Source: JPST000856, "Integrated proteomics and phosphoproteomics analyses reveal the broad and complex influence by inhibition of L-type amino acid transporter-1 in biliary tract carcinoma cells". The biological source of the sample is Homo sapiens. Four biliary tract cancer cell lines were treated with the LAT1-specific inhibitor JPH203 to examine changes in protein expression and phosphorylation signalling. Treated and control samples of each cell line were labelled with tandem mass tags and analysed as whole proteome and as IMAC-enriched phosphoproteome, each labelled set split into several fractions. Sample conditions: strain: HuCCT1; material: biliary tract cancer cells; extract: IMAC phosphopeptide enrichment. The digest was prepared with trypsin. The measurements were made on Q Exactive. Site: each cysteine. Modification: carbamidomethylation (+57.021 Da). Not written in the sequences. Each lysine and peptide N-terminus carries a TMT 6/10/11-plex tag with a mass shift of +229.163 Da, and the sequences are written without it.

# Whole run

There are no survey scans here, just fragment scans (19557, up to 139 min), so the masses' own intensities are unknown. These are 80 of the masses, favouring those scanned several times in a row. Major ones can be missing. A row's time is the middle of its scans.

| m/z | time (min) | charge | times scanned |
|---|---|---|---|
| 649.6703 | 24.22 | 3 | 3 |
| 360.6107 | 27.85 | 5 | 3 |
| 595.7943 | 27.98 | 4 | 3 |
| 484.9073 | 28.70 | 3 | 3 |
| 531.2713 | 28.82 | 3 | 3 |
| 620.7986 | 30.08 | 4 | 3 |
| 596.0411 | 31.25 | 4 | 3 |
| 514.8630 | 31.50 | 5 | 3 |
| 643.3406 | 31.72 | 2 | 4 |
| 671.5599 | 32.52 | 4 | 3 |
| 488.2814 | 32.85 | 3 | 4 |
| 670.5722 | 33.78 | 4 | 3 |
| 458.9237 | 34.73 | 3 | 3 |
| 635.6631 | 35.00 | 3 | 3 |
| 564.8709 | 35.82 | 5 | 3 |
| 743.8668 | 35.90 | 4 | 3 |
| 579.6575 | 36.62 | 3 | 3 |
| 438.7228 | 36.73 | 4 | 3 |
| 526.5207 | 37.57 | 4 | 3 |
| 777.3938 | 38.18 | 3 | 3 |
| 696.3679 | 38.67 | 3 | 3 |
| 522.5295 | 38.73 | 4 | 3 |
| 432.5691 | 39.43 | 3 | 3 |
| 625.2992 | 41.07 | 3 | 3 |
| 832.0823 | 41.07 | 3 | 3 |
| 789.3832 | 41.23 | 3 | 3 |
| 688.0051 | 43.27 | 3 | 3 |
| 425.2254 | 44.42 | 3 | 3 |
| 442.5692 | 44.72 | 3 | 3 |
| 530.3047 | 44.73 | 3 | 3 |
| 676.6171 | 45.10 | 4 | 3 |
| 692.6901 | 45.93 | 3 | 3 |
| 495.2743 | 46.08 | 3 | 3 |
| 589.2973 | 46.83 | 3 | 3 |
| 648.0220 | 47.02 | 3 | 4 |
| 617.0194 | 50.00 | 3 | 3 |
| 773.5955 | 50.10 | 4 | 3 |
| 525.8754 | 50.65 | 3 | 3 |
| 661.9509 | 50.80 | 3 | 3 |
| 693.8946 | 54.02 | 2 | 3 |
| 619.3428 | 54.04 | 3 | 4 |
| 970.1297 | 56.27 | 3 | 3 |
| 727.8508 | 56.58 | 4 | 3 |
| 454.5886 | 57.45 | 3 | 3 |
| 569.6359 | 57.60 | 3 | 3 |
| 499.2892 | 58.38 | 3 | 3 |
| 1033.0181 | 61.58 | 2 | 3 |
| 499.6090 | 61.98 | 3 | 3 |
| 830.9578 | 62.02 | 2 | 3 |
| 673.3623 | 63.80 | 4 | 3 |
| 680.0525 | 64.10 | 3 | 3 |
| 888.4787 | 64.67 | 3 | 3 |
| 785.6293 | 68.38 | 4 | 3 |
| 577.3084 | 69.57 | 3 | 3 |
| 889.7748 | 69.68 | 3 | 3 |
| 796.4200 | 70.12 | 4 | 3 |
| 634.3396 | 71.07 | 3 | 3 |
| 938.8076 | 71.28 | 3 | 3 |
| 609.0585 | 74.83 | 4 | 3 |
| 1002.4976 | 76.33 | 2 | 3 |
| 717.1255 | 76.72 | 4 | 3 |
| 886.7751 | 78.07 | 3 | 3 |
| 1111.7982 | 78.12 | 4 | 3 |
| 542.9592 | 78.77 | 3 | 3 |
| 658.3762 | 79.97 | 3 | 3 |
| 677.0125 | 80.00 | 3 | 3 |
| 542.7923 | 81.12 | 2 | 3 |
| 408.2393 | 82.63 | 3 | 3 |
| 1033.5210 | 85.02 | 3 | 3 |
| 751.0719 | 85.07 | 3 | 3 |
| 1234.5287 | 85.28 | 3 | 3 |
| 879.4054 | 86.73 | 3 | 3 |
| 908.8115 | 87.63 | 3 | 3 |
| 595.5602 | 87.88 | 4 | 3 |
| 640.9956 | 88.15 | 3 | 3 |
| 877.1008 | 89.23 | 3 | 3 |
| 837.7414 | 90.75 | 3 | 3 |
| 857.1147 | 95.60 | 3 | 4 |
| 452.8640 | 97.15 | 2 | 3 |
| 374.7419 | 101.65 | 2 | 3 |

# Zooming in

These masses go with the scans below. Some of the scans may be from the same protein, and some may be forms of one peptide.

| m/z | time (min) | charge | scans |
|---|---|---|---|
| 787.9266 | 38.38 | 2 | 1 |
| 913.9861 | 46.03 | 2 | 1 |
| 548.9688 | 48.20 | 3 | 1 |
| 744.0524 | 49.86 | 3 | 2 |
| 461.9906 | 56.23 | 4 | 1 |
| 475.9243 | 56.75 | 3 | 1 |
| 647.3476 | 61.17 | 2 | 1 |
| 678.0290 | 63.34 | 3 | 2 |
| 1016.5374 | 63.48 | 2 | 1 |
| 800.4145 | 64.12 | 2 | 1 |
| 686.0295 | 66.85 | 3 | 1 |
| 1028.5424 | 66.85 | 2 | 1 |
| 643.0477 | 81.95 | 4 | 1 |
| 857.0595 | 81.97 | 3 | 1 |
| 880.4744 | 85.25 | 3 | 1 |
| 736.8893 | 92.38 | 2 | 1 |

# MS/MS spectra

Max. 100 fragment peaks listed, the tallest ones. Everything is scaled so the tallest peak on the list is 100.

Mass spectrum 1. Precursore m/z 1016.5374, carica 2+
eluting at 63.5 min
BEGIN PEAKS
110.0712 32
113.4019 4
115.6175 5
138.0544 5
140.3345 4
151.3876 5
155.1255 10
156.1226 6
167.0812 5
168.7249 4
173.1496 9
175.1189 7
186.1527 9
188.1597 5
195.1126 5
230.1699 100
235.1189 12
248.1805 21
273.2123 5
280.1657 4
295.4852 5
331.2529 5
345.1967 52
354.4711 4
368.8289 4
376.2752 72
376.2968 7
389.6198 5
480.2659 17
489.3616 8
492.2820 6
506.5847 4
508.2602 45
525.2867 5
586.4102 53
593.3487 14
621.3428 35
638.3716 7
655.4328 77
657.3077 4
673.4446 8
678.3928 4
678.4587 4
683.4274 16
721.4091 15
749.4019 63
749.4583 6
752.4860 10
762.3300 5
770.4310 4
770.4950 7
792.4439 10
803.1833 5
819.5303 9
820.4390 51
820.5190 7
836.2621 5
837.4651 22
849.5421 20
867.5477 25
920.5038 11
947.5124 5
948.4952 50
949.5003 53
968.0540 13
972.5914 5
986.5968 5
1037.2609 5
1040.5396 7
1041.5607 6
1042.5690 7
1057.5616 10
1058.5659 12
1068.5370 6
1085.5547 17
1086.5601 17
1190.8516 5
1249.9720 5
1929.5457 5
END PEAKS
Candidates, best first:
* DYLQAQHPPS[Phospho]PIK | near certain
Source protein: Protein Daple (CCDC88C, Q9P219)
Annotation: immonium H 110.0712; internal PP 195.1126; tag ion 230.1699; internal HP 235.1189; b1 345.1967; y1 376.2752; a2 480.2659; y2 489.3616; b2 508.2602; y3 586.4102; a3 593.3487; b3 621.3428; y4-H3PO4 655.4328; a4 721.4091; b4 749.4019; y5-H3PO4 752.4860; a5 792.4439; b5 820.4390; y6-H3PO4 849.5421; a6 920.5038; y6 947.5124; b6 948.4952; b6 13C 949.5003; y7-H3PO4 986.5968; a7 1057.5616; a7 13C 1058.5659; b7-NH3 1068.5370; b7 1085.5547; b7 13C 1086.5601

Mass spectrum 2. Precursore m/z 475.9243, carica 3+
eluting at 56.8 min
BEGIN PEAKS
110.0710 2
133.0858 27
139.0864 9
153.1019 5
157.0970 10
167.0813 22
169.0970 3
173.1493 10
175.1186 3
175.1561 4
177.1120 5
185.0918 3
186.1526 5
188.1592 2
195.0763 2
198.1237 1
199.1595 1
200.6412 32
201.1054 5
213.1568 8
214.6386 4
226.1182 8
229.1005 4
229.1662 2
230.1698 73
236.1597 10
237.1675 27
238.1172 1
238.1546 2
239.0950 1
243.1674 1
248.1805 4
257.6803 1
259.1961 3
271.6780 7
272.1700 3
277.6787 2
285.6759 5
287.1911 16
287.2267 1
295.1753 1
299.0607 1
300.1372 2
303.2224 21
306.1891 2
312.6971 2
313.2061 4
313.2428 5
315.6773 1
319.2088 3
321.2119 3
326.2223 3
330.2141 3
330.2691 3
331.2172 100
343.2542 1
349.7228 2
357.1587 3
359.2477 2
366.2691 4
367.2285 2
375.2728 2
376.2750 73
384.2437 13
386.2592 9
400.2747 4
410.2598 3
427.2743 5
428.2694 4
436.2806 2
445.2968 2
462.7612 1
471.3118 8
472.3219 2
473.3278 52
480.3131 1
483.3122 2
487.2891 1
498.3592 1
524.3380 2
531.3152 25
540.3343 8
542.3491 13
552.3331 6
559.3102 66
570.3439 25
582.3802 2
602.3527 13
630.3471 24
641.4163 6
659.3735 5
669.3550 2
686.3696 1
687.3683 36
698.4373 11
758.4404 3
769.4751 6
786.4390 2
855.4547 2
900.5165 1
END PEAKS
Candidates, best first:
* TPMAGVS[Phospho]PK | near certain
Source protein: Zinc finger protein 814 (ZNF814, B7Z6K7) (or a close relative)
Annotation: internal GV 157.0970; internal PM-CO 201.1054; internal PM 229.1005; tag ion 230.1698; y2(2+) 237.1675; y3-H3PO4(2+) 271.6780; internal PMA 300.1372; a1 303.2224; y4-H3PO4(2+) 321.2119; b1 331.2172; y5-H3PO4(2+) 349.7228; internal PMAG 357.1587; y1-NH3 359.2477; y1 376.2750; a2 400.2747; b2-H2O 410.2598; b2 428.2694; y2 473.3278; a3 531.3152; y3-H3PO4 542.3491; b3 559.3102; a4 602.3527; b4 630.3471; y4-H3PO4 641.4163; a5 659.3735; b5-H2O 669.3550; b5 687.3683; y5-H3PO4 698.4373; a6 758.4404; y6-H3PO4 769.4751; b6 786.4390; b7-H3PO4 855.4547; y7-H3PO4 900.5165

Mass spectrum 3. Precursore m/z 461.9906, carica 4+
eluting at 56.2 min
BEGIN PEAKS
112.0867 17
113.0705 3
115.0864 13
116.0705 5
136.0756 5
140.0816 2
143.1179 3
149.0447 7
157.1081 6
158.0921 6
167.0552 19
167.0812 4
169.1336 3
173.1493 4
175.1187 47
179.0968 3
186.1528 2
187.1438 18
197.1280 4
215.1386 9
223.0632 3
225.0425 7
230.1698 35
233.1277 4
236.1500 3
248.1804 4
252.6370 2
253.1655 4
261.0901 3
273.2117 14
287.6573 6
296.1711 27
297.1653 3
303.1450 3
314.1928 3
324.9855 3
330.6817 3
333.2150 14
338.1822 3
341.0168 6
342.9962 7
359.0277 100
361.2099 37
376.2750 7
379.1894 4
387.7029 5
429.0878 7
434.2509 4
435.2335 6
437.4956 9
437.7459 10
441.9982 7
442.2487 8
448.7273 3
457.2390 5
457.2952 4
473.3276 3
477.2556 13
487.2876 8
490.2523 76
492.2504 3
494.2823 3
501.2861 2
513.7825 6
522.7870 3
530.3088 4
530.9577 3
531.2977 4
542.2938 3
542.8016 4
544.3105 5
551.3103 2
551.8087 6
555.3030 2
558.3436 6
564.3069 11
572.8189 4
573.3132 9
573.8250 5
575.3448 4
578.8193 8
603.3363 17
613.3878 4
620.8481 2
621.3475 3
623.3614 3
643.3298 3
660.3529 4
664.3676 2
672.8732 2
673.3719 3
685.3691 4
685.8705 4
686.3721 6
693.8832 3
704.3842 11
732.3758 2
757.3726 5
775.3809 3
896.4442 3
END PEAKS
Candidates, best first:
* MEITIRNS[Phospho]PYRR | near certain
Source protein: Cyclin-dependent kinase 11B (CDK11B, P21127) (or a close relative)
Annotation: immonium R-NH3 112.0867; immonium Y 136.0756; y1-H2O 157.1081; y1-NH3 158.0921; y1 175.1187; tag ion 230.1698; y4-NH3(2+) 287.6573; y4(2+) 296.1711; y2-NH3 314.1928; y5-H3PO4(2+) 330.6817; a1 333.2150; b1 361.2099; y6-H3PO4(2+) 387.7029; parent-H3PO4(4+) 437.4956; parent-H3PO4(4+) 13C 437.7459; y3-NH3 477.2556; b6(2+) 487.2876; b2 490.2523; y3 494.2823; b7(2+) 544.3105; y9-H3PO4(2+) 572.8189; a3 575.3448; b8-H3PO4(2+) 578.8193; b3 603.3363; y5-H3PO4 660.3529; b4-H2O 686.3721; y11-H3PO4(2+) 693.8832; b4 704.3842

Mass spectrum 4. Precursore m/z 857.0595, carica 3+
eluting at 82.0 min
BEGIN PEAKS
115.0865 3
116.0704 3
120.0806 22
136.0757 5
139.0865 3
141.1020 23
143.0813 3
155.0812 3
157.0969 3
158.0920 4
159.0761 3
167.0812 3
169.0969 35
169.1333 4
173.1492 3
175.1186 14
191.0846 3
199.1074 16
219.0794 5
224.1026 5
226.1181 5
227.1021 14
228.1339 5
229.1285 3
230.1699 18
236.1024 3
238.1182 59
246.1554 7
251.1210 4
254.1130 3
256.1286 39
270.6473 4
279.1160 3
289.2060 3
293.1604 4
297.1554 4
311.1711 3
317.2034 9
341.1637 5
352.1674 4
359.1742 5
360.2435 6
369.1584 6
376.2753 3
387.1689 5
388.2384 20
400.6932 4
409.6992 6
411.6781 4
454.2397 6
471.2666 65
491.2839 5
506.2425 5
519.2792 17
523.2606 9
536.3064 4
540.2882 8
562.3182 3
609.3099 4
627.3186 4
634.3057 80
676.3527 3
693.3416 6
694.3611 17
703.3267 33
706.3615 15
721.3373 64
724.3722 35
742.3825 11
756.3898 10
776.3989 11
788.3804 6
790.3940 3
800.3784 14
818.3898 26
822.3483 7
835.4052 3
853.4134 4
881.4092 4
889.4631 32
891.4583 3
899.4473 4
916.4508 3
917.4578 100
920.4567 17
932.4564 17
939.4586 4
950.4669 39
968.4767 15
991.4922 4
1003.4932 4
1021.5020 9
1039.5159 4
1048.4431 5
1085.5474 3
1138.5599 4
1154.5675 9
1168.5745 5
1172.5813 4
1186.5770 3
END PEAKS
Candidates, best first:
* SAMDSPVPASMFAPEPSS[Phospho]PGAAR | near certain
Source protein: GTP-binding protein 1 (GTPBP1, O00178)
Annotation: internal AA-CO 115.0865; immonium F 120.0806; internal PA-CO 141.1020; internal AA 143.0813; internal PG 155.0812; y1-NH3 158.0920; internal AS 159.0761; internal PA 169.0969; y1 175.1186; internal SM-CO 191.0846; internal PE-CO 199.1074; internal SM 219.0794; internal PGA 226.1181; internal PE 227.1021; y2-NH3 229.1285; tag ion 230.1699; internal PAS-H2O 238.1182; y2 246.1554; internal MF-CO 251.1210; internal PAS 256.1286; y6-H3PO4(2+) 270.6473; internal MF 279.1160; a1 289.2060; internal PGAA 297.1554; b1 317.2034; a2 360.2435; internal PASM 387.1689; b2 388.2384; y8(2+) 411.6781; y5-NH3 454.2397; y5 471.2666; a3 491.2839; b3 519.2792; y6-H3PO4 540.2882; y7-H3PO4 627.3186; b4 634.3057; a5 693.3416; b5-H2O 703.3267; b5 721.3373; y8-H3PO4 724.3722; a6 790.3940; b6-H2O 800.3784; b6 818.3898; y8 822.3483; y9-H3PO4 853.4134; a7 889.4631; b7-H2O 899.4473; b7 917.4578; y10-H3PO4 950.4669; y11-H3PO4 1021.5020; y10 1048.4431; b9 1085.5474; b10-H2O 1154.5675; y12-H3PO4 1168.5745; b10 1172.5813

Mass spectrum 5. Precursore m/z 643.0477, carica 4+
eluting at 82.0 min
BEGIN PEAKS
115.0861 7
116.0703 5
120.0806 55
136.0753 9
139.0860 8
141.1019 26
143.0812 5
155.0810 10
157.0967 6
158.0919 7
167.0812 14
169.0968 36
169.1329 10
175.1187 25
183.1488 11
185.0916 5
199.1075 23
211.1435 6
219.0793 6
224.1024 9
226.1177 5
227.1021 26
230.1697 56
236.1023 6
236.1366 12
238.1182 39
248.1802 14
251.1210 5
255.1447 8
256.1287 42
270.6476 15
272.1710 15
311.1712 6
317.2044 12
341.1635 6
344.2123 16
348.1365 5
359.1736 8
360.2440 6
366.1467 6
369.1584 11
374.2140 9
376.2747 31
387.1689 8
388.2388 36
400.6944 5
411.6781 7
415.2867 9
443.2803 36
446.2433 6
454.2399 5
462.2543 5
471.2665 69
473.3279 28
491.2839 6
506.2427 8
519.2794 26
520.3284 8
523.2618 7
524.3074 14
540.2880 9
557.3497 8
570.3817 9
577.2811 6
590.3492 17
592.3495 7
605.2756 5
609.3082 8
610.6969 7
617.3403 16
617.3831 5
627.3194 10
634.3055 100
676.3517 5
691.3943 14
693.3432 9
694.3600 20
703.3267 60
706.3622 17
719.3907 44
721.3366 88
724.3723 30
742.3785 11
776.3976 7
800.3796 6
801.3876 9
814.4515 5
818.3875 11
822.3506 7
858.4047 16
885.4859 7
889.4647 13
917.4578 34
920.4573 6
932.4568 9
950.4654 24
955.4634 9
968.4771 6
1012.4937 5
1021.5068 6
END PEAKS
The same neutral mass as scan 4, at another charge and at about the same time. The peaks in common include scan 4's b4, b5, b6, b7, y1, y5, y8 and y8(2+).
Candidates, best first:
* SAMDSPVPASMFAPEPSS[Phospho]PGAAR | near certain
Source protein: GTP-binding protein 1 (GTPBP1, O00178)
Annotation: internal AA-CO 115.0861; immonium F 120.0806; internal PA-CO 141.1019; internal AA 143.0812; internal PG 155.0810; internal SP-CO 157.0967; y1-NH3 158.0919; internal SP-H2O 167.0812; internal PA 169.0968; y1 175.1187; internal SP 185.0916; internal PE-CO 199.1075; internal SM 219.0793; internal PGA 226.1177; internal PE 227.1021; tag ion 230.1697; y5(2+) 236.1366; internal PAS-H2O 238.1182; internal PAS 256.1287; y6-H3PO4(2+) 270.6476; b1 317.2044; internal SMF-H2O 348.1365; a2 360.2440; internal SMF 366.1467; y4 374.2140; internal PASM 387.1689; b2 388.2388; y8(2+) 411.6781; y5-NH3 454.2399; y5 471.2665; a3 491.2839; b3 519.2794; y6-H3PO4 540.2880; internal PASMFA 605.2756; y7-H3PO4 627.3194; b4 634.3055; a5 693.3432; b5-H2O 703.3267; b5 721.3366; y8-H3PO4 724.3723; b6-H2O 800.3796; b6 818.3875; y8 822.3506; a7 889.4647; b7 917.4578; y10-H3PO4 950.4654; y11-H3PO4 1021.5068

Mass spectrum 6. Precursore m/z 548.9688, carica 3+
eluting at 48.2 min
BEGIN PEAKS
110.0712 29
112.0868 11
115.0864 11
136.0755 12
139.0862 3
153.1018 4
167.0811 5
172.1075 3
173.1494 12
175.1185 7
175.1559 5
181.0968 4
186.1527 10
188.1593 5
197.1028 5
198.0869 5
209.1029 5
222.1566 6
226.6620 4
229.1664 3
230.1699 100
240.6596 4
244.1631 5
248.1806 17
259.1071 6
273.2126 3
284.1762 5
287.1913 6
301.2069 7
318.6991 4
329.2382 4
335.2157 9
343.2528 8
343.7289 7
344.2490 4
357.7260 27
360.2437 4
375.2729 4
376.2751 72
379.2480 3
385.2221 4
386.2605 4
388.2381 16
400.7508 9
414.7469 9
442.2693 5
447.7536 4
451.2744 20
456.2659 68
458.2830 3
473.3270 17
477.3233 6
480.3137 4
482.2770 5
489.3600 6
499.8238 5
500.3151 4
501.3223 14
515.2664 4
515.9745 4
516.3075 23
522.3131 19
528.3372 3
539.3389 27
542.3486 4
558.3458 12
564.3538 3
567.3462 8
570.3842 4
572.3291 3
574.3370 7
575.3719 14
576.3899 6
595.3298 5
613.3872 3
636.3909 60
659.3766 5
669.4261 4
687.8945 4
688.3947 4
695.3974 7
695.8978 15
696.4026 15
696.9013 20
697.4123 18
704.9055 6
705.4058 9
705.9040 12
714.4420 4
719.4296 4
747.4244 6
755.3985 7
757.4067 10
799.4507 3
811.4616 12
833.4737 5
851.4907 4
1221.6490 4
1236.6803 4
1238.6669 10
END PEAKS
Candidates, best first:
* GTLGRNT[Phospho]PYK | near certain
Source protein: Abl interactor 1 (ABI1, Q8IZP0)
Annotation: immonium R-NH3 112.0868; immonium Y 136.0755; tag ion 230.1699; b1 287.1913; y3(2+) 318.6991; b5(2+) 357.7260; a2 360.2437; y1 376.2751; b2 388.2381; b6(2+) 414.7469; b7-H3PO4(2+) 456.2659; a3 473.3270; b3 501.3223; parent-H3PO4(3+) 516.3075; y2-NH3 522.3131; y2 539.3389; b4 558.3458; y3 636.3909; b5-NH3 697.4123; b5 714.4420; y4-H3PO4 719.4296; b6-NH3 811.4616; y5-H3PO4 833.4737

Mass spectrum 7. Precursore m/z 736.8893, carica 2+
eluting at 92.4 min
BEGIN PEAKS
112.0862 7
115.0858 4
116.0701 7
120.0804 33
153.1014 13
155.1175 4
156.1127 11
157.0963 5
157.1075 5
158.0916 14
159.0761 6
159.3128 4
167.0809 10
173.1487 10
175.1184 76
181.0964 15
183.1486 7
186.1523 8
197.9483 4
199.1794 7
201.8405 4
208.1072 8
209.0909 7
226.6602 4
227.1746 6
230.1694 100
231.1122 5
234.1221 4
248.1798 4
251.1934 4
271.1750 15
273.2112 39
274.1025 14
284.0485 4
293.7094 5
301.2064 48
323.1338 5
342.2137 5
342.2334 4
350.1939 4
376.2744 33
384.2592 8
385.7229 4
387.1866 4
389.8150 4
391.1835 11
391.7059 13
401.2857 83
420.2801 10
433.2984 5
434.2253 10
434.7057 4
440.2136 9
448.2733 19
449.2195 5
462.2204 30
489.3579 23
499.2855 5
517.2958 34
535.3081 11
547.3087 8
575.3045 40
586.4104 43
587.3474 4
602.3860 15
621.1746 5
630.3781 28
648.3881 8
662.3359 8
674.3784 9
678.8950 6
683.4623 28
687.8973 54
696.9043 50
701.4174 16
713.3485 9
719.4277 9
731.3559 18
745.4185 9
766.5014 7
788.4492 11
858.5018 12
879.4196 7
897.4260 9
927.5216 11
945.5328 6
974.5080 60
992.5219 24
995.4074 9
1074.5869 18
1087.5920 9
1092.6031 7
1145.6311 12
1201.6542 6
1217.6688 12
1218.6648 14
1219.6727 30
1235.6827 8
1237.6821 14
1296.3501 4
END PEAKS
Candidates, best first:
* AFS[Phospho]LASADLLR | near certain
Source protein: Protein Daple (CCDC88C, Q9P219)
Annotation: immonium R-NH3 112.0862; immonium F 120.0804; y1-H2O 157.1075; y1-NH3 158.0916; internal AS 159.0761; y1 175.1184; internal LL-CO 199.1794; internal LL 227.1746; tag ion 230.1694; y2-NH3 271.1750; a1 273.2112; internal SAD 274.1025; b1 301.2064; y3-NH3 384.2592; internal SADL 387.1866; y3 401.2857; a2 420.2801; b2 448.2733; y4-NH3 499.2855; b3-H3PO4 517.2958; y5 587.3474; b4-H3PO4 630.3781; y6 674.3784; parent-H3PO4(2+) 687.8973; b5-H3PO4 701.4174; y7 745.4185; b6-H3PO4 788.4492; y8 858.5018; y9-H3PO4 927.5216; b8-H3PO4 974.5080; y10-H3PO4 1074.5869; b9-H3PO4 1087.5920

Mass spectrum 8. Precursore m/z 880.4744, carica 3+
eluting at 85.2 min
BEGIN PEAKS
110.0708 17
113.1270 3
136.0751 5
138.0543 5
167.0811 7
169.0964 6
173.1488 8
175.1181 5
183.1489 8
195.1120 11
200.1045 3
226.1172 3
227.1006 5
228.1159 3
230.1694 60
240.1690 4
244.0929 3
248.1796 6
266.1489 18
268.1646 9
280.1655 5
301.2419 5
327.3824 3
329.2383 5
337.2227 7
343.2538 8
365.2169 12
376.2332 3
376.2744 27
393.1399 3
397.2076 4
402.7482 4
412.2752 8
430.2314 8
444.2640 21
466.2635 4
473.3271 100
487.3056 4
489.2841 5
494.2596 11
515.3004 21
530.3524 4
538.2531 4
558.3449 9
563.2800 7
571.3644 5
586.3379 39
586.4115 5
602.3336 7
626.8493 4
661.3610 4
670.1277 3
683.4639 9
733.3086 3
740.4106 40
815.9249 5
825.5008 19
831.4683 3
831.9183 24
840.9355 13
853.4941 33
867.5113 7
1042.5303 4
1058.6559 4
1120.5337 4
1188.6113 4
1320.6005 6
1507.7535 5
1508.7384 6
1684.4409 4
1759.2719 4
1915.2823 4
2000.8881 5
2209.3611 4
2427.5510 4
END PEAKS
Candidates, best first:
* VDAAPGIPPAVESIQDS[Phospho]PLPK | very likely
Source protein: Tubulin-specific chaperone C (TBCC, Q15814)
Annotation: internal AP 169.0964; internal PP 195.1120; internal APG 226.1172; tag ion 230.1694; internal QD 244.0929; internal PPA 266.1489; internal PGI 268.1646; a1 301.2419; b1 329.2383; internal PGIP 365.2169; y1 376.2744; internal PAVE 397.2076; b2 444.2640; y2 473.3271; a3 487.3056; internal PPAVE 494.2596; b3 515.3004; a4 558.3449; b4 586.3379; y3 586.4115; y4 683.4639; b6 740.4106; a7 825.5008; b7 853.4941; y6-H3PO4 867.5113; y8-H2O 1188.6113

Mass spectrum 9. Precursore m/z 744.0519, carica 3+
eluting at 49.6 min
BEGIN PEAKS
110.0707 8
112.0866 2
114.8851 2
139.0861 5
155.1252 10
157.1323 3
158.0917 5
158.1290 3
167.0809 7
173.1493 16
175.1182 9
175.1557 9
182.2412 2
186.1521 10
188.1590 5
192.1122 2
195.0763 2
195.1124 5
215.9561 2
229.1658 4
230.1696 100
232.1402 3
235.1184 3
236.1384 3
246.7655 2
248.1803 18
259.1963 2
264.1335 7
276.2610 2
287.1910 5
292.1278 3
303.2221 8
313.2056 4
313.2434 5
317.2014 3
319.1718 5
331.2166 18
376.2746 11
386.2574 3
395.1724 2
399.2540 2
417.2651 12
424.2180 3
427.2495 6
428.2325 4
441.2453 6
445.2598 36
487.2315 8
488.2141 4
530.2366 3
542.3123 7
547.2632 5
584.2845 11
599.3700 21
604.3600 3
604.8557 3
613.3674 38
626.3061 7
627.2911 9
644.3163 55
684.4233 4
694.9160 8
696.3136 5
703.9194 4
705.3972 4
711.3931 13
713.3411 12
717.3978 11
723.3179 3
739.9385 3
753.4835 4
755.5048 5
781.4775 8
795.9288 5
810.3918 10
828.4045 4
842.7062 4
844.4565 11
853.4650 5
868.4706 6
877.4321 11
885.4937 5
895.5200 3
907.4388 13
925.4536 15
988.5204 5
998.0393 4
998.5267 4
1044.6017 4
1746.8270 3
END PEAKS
Candidates, best first:
* TNPPTQKPPS[Phospho]PPMSGR | near certain
Source protein: Abl interactor 1 (ABI1, Q8IZP0)
Annotation: immonium R-NH3 112.0866; y1-NH3 158.0917; y1 175.1182; internal PP 195.1124; tag ion 230.1696; y2 232.1402; a1 303.2221; y3 319.1718; b1 331.2166; a2 417.2651; internal PPTQ 424.2180; b2-H2O 427.2495; b2-NH3 428.2325; b2 445.2598; y5-NH3 530.2366; b3 542.3123; y5 547.2632; b7-H2O(2+) 604.3600; b7-NH3(2+) 604.8557; b7(2+) 613.3674; y6-H2O 626.3061; y6-NH3 627.2911; y6 644.3163; internal PTQK 684.4233; parent-H3PO4(3+) 711.3931; y7-H3PO4 713.3411; internal PPTQK 781.4775; y13-H3PO4(2+) 795.9288; y8-H3PO4 810.3918; y14-H3PO4(2+) 844.4565; b6 868.4706; y9-H3PO4 907.4388

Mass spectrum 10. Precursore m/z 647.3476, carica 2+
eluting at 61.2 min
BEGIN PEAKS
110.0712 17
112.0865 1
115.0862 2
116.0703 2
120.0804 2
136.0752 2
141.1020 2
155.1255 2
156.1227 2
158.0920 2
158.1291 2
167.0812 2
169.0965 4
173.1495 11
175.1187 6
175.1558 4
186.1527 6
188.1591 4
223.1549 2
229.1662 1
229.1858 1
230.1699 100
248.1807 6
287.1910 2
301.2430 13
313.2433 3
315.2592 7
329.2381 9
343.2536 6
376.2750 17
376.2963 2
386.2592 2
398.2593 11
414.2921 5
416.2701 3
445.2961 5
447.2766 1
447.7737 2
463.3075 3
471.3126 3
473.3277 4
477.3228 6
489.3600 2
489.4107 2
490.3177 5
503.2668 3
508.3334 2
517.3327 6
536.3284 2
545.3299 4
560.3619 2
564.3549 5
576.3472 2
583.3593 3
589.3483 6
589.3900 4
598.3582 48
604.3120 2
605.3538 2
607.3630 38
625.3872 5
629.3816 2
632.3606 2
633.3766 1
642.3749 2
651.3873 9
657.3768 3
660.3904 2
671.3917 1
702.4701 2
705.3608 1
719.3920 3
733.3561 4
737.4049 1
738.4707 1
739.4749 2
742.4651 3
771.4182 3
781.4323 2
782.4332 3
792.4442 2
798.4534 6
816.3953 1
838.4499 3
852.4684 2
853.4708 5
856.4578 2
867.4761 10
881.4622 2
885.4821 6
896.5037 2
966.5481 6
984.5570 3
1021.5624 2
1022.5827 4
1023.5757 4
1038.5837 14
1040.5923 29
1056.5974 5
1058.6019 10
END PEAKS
Candidates, best first:
* VS[Phospho]FSSTK | near certain
Source protein: Protein AHNAK2 (AHNAK2, Q8IVF2)
Annotation: immonium F 120.0804; tag ion 230.1699; a1 301.2430; b1 329.2381; y1 376.2750; b2-H3PO4 398.2593; y2 477.3228; b3-H3PO4 545.3299; y3 564.3549; parent-H3PO4(2+) 598.3582; b4-H3PO4 632.3606; y4-H2O 633.3766; y4 651.3873; b5-H3PO4 719.3920; y5-NH3 781.4323; y5 798.4534; y6-H3PO4 867.4761

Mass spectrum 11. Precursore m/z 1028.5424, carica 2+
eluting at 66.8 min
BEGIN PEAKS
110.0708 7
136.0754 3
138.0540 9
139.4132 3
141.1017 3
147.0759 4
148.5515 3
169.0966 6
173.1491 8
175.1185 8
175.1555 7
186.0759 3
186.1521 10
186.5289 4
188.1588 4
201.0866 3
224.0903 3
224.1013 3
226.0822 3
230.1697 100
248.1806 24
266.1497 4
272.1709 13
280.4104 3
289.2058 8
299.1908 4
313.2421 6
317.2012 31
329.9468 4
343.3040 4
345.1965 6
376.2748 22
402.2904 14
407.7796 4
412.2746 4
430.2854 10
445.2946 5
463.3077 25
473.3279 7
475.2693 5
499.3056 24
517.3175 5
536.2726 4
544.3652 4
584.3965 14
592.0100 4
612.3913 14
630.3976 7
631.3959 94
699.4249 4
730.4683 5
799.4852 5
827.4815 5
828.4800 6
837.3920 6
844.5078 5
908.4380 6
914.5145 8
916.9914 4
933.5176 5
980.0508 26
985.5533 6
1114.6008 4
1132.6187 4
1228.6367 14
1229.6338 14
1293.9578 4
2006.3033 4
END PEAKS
Candidates, best first:
* SISLS[Phospho]QSAENVPASK | likely
* SISLSQS[Phospho]AENVPASK | long shot
The doubt is over which residue is modified.
Source protein: Guanine nucleotide exchange factor subunit RIC1 (RIC1, Q4ADV7)
Annotation for the leading candidate: internal PA-CO 141.1017; internal PA 169.0966; internal AE 201.0866; tag ion 230.1697; a1 289.2058; b1 317.2012; y1 376.2748; a2 402.2904; b2-H2O 412.2746; b2 430.2854; y2-H2O 445.2946; y2 463.3077; b3-H2O 499.3056; b3 517.3175; b4-H2O 612.3913; b4 630.3976; y4 631.3959; b5-H3PO4 699.4249; y5 730.4683; b6-H3PO4 827.4815; y6 844.5078; b6-NH3 908.4380; b7-H3PO4 914.5145; b8-H3PO4 985.5533; b9-H3PO4 1114.6008; b10-H3PO4 1228.6367; b10-H3PO4 13C 1229.6338

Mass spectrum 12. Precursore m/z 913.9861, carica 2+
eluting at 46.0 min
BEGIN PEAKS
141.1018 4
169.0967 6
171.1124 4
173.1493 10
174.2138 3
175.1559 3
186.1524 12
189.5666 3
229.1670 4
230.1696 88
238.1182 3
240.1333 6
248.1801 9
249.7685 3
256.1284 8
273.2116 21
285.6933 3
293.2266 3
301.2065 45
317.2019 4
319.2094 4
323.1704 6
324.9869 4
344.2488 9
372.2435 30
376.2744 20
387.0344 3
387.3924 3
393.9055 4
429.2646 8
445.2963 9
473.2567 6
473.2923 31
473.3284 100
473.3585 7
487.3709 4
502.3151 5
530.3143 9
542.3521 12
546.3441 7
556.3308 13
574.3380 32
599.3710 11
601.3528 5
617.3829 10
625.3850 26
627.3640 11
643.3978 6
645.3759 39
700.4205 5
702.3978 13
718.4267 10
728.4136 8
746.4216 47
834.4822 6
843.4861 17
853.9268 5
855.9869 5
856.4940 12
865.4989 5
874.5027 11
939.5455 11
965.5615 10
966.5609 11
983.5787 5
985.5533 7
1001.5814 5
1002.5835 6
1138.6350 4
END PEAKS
Candidates, best first:
* AATTATPAATTS[Phospho]PK | very likely
* AATTATPAATT[Phospho]SPK | long shot
The doubt is over which residue is modified.
Source protein: Ras-responsive element-binding protein 1 (RREB1, Q92766)
Annotation for the leading candidate: internal PA-CO 141.1018; internal PA 169.0967; tag ion 230.1696; internal PAA 240.1333; a1 273.2116; b1 301.2065; a2 344.2488; b2 372.2435; y1 376.2744; a3 445.2963; b3 473.2923; y2 473.3284; y3-H3PO4 542.3521; a4 546.3441; b4-H2O 556.3308; b4 574.3380; a5 617.3829; b5-H2O 627.3640; y4-H3PO4 643.3978; b5 645.3759; a6 718.4267; b6-H2O 728.4136; b6 746.4216; y8-H3PO4 983.5787; b9 985.5533

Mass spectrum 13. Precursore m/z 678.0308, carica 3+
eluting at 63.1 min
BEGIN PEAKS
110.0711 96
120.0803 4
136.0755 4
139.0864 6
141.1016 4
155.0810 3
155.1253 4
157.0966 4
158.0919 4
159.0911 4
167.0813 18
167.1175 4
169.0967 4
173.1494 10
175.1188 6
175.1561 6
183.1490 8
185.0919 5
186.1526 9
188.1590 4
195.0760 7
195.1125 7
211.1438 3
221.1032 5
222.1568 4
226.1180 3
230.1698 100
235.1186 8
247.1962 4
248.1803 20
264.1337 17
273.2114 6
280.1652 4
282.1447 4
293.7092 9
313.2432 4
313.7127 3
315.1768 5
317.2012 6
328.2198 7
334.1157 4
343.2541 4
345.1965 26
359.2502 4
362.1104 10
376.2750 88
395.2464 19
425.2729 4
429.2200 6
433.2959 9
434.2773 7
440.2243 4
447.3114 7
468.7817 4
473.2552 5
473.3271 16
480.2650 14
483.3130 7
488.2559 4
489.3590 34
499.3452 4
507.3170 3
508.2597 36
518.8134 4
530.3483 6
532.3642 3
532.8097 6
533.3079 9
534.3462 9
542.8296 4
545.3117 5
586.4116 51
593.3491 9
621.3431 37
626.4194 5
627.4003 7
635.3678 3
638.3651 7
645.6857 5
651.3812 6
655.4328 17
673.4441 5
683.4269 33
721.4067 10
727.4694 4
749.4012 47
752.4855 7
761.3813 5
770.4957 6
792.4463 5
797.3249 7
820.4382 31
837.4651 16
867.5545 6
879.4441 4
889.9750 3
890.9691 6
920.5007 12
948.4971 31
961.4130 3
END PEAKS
The same neutral mass as scan 1, in a different charge state and at about the same time. Shared peaks include scan 1's b2, b3, b4, b5, b6, y1, y2 and y3.
Candidates, best first:
* DYLQAQHPPS[Phospho]PIK | very likely
Source protein: Protein Daple (CCDC88C, Q9P219)
Annotation: immonium H 110.0711; immonium Y 136.0755; internal PP-CO 167.1175; internal PI-CO 183.1490; internal PP 195.1125; internal PI 211.1438; tag ion 230.1698; internal HP 235.1186; y3(2+) 293.7092; a1 317.2012; y4-H3PO4(2+) 328.2198; b1 345.1965; y1-NH3 359.2502; internal PPS[Phospho] 362.1104; y1 376.2750; y6-H3PO4(2+) 425.2729; a2 480.2650; y2 489.3590; b2 508.2597; y3 586.4116; a3 593.3491; b3 621.3431; y4-H3PO4 655.4328; a4 721.4067; b4 749.4012; y5-H3PO4 752.4855; a5 792.4463; b5 820.4382; a6 920.5007; b6 948.4971

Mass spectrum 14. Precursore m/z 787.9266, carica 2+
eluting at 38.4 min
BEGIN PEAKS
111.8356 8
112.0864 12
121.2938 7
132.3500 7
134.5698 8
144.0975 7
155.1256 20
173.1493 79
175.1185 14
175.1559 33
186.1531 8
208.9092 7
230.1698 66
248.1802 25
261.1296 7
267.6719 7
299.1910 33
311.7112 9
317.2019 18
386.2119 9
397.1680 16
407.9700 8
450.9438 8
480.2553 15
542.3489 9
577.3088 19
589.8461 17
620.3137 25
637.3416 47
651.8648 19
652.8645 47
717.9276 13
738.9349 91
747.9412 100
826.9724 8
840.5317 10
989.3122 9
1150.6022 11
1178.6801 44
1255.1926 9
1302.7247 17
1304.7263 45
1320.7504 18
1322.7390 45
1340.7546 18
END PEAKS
Candidates, best first:
* S[Phospho]PSKPPGPNR | very likely
Source protein: Ras-responsive element-binding protein 1 (RREB1, Q92766)
Annotation: immonium R-NH3 112.0864; y1 175.1185; tag ion 230.1698; y3 386.2119; b1 397.1680; internal PSK 542.3489; y9(2+) 589.8461; y6-NH3 620.3137; y6 637.3416; parent-H3PO4(2+) 738.9349; b4-H3PO4 840.5317; y9 1178.6801

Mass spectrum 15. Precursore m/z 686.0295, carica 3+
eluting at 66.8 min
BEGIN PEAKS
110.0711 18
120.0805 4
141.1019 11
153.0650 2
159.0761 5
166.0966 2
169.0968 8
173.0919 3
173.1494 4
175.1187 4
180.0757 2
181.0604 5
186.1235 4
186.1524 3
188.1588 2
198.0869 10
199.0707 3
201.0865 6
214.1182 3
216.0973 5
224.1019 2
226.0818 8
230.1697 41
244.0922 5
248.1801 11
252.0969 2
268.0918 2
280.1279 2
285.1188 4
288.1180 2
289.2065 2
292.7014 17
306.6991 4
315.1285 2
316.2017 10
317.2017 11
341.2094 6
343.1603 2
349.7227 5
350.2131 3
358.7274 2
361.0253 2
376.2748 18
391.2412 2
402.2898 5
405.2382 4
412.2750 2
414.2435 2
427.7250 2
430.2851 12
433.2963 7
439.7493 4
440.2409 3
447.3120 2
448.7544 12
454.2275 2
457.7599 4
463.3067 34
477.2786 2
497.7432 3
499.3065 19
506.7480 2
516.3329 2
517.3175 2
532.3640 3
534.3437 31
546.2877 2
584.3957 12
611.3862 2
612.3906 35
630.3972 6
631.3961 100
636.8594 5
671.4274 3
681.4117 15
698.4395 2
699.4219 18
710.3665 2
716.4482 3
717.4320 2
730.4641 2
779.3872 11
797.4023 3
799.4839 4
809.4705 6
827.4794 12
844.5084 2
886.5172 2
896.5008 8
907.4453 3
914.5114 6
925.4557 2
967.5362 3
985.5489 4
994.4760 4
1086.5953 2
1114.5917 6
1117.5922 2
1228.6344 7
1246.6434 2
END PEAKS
Candidates, best first:
* SIS[Phospho]LSQSAENVPASK | near certain
Source protein: Guanine nucleotide exchange factor subunit RIC1 (RIC1, Q4ADV7)
Annotation: internal PA-CO 141.1019; internal SA 159.0761; internal PA 169.0968; internal AE-CO 173.0919; internal NV-CO 186.1235; internal SQ-H2O 198.0869; internal AE 201.0865; internal NV 214.1182; internal SQ 216.0973; internal EN-H2O 226.0818; tag ion 230.1697; internal EN 244.0922; internal SAE 288.1180; a1 289.2065; internal AEN 315.1285; y4(2+) 316.2017; b1 317.2017; internal ENV 343.1603; y1 376.2748; a2 402.2898; b2-H2O 412.2750; y6-NH3(2+) 414.2435; b2 430.2851; y2 463.3067; b3-H3PO4 499.3065; y3-H2O 516.3329; y3-NH3 517.3175; y3 534.3437; b4-H3PO4 612.3906; y4 631.3961; b5-H3PO4 699.4219; b4 710.3665; y5 730.4641; b5-H2O 779.3872; b5 797.4023; b6-H3PO4 827.4794; y6 844.5084; b6-H2O 907.4453; b7-H3PO4 914.5114; b6 925.4557; b8-H3PO4 985.5489; b7-H2O 994.4760; b9-H3PO4 1114.5917; b10-H3PO4 1228.6344

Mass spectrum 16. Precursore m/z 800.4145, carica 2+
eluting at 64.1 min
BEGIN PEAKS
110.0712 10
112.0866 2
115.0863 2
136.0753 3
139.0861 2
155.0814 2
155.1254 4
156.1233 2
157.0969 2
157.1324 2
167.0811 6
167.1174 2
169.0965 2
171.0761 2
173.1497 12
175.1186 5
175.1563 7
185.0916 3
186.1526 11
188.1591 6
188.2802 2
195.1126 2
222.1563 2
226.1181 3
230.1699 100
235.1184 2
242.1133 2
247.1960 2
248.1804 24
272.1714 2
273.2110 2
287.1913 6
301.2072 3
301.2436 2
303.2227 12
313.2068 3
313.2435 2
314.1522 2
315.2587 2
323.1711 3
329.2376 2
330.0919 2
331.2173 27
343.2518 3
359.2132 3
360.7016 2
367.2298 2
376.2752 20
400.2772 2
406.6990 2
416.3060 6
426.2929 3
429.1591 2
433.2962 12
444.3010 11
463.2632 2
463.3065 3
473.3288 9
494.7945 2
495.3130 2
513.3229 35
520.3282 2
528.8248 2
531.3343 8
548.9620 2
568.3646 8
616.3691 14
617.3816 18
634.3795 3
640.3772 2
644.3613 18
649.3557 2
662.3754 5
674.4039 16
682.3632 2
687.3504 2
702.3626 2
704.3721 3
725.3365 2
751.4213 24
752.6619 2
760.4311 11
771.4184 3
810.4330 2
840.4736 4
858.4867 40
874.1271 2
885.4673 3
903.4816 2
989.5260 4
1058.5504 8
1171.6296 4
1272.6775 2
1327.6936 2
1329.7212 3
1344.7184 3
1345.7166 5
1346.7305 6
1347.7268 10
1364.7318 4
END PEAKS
Candidates, best first:
* TLS[Phospho]MPSGPSGK | near certain
Source protein: Guanine nucleotide exchange factor subunit RIC1 (RIC1, Q4ADV7)
Annotation: internal GP 155.0814; internal PS-CO 157.0969; internal PS-H2O 167.0811; internal PS 185.0916; tag ion 230.1699; internal PSG 242.1133; a1 303.2227; b1 331.2173; y1 376.2752; a2 416.3060; b2-H2O 426.2929; y2 433.2962; b2 444.3010; b3-H3PO4 513.3229; y3 520.3282; y4 617.3816; b4-H3PO4 644.3613; y5 674.4039; parent-H3PO4(2+) 751.4213; y7-H2O 840.4736; y7 858.4867; b7-H3PO4 885.4673; y8 989.5260; y9-H3PO4 1058.5504; y10-H3PO4 1171.6296

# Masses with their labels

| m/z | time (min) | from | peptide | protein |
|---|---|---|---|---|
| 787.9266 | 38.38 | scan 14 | S[Phospho]PSKPPGPNR | RREB1 |
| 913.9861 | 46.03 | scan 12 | AATTATPAATTS[Phospho]PK (site uncertain) | RREB1 |
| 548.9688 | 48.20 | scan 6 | GTLGRNT[Phospho]PYK | ABI1 |
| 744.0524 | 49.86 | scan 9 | TNPPTQKPPS[Phospho]PPMSGR | ABI1 |
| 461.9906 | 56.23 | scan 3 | MEITIRNS[Phospho]PYRR | CDK11B (or a close relative) |
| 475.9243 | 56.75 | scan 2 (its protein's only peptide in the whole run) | TPMAGVS[Phospho]PK | ZNF814 (or a close relative) (rests on one peptide) |
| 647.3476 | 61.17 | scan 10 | VS[Phospho]FSSTK | AHNAK2 |
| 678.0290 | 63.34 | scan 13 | DYLQAQHPPS[Phospho]PIK | CCDC88C |
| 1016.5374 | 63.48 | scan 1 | DYLQAQHPPS[Phospho]PIK | CCDC88C |
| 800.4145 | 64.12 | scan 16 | TLS[Phospho]MPSGPSGK | RIC1 |
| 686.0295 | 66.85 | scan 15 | SIS[Phospho]LSQSAENVPASK | RIC1 |
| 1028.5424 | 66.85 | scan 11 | SISLS[Phospho]QSAENVPASK (site uncertain) | RIC1 |
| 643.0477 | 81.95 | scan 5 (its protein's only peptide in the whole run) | SAMDSPVPASMFAPEPSS[Phospho]PGAAR | GTPBP1 (rests on one peptide) |
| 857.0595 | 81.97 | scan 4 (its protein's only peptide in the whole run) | SAMDSPVPASMFAPEPSS[Phospho]PGAAR | GTPBP1 (rests on one peptide) |
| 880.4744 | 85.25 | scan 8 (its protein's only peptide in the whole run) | VDAAPGIPPAVESIQDS[Phospho]PLPK | TBCC (rests on one peptide) |
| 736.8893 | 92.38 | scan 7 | AFS[Phospho]LASADLLR | CCDC88C |

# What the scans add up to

- Scans 1, 7 and 13: 2 peptides of Protein Daple (CCDC88C, Q9P219). These scans cover residues 218-230 and 1804-1814 of its 2028 residues.
- Scans 6 and 9: 2 peptides of Abl interactor 1 (ABI1, Q8IZP0). These scans cover residues 174-199 of its 508 residues.
- Scans 11, 15 and 16: 2 peptides of Guanine nucleotide exchange factor subunit RIC1 (RIC1, Q4ADV7). These scans cover residues 1015-1029 and 1035-1045 of its 1423 residues.
- Scans 12 and 14: 2 peptides of Ras-responsive element-binding protein 1 (RREB1, Q92766). These scans cover residues 42-51 and 1111-1124 of its 1687 residues.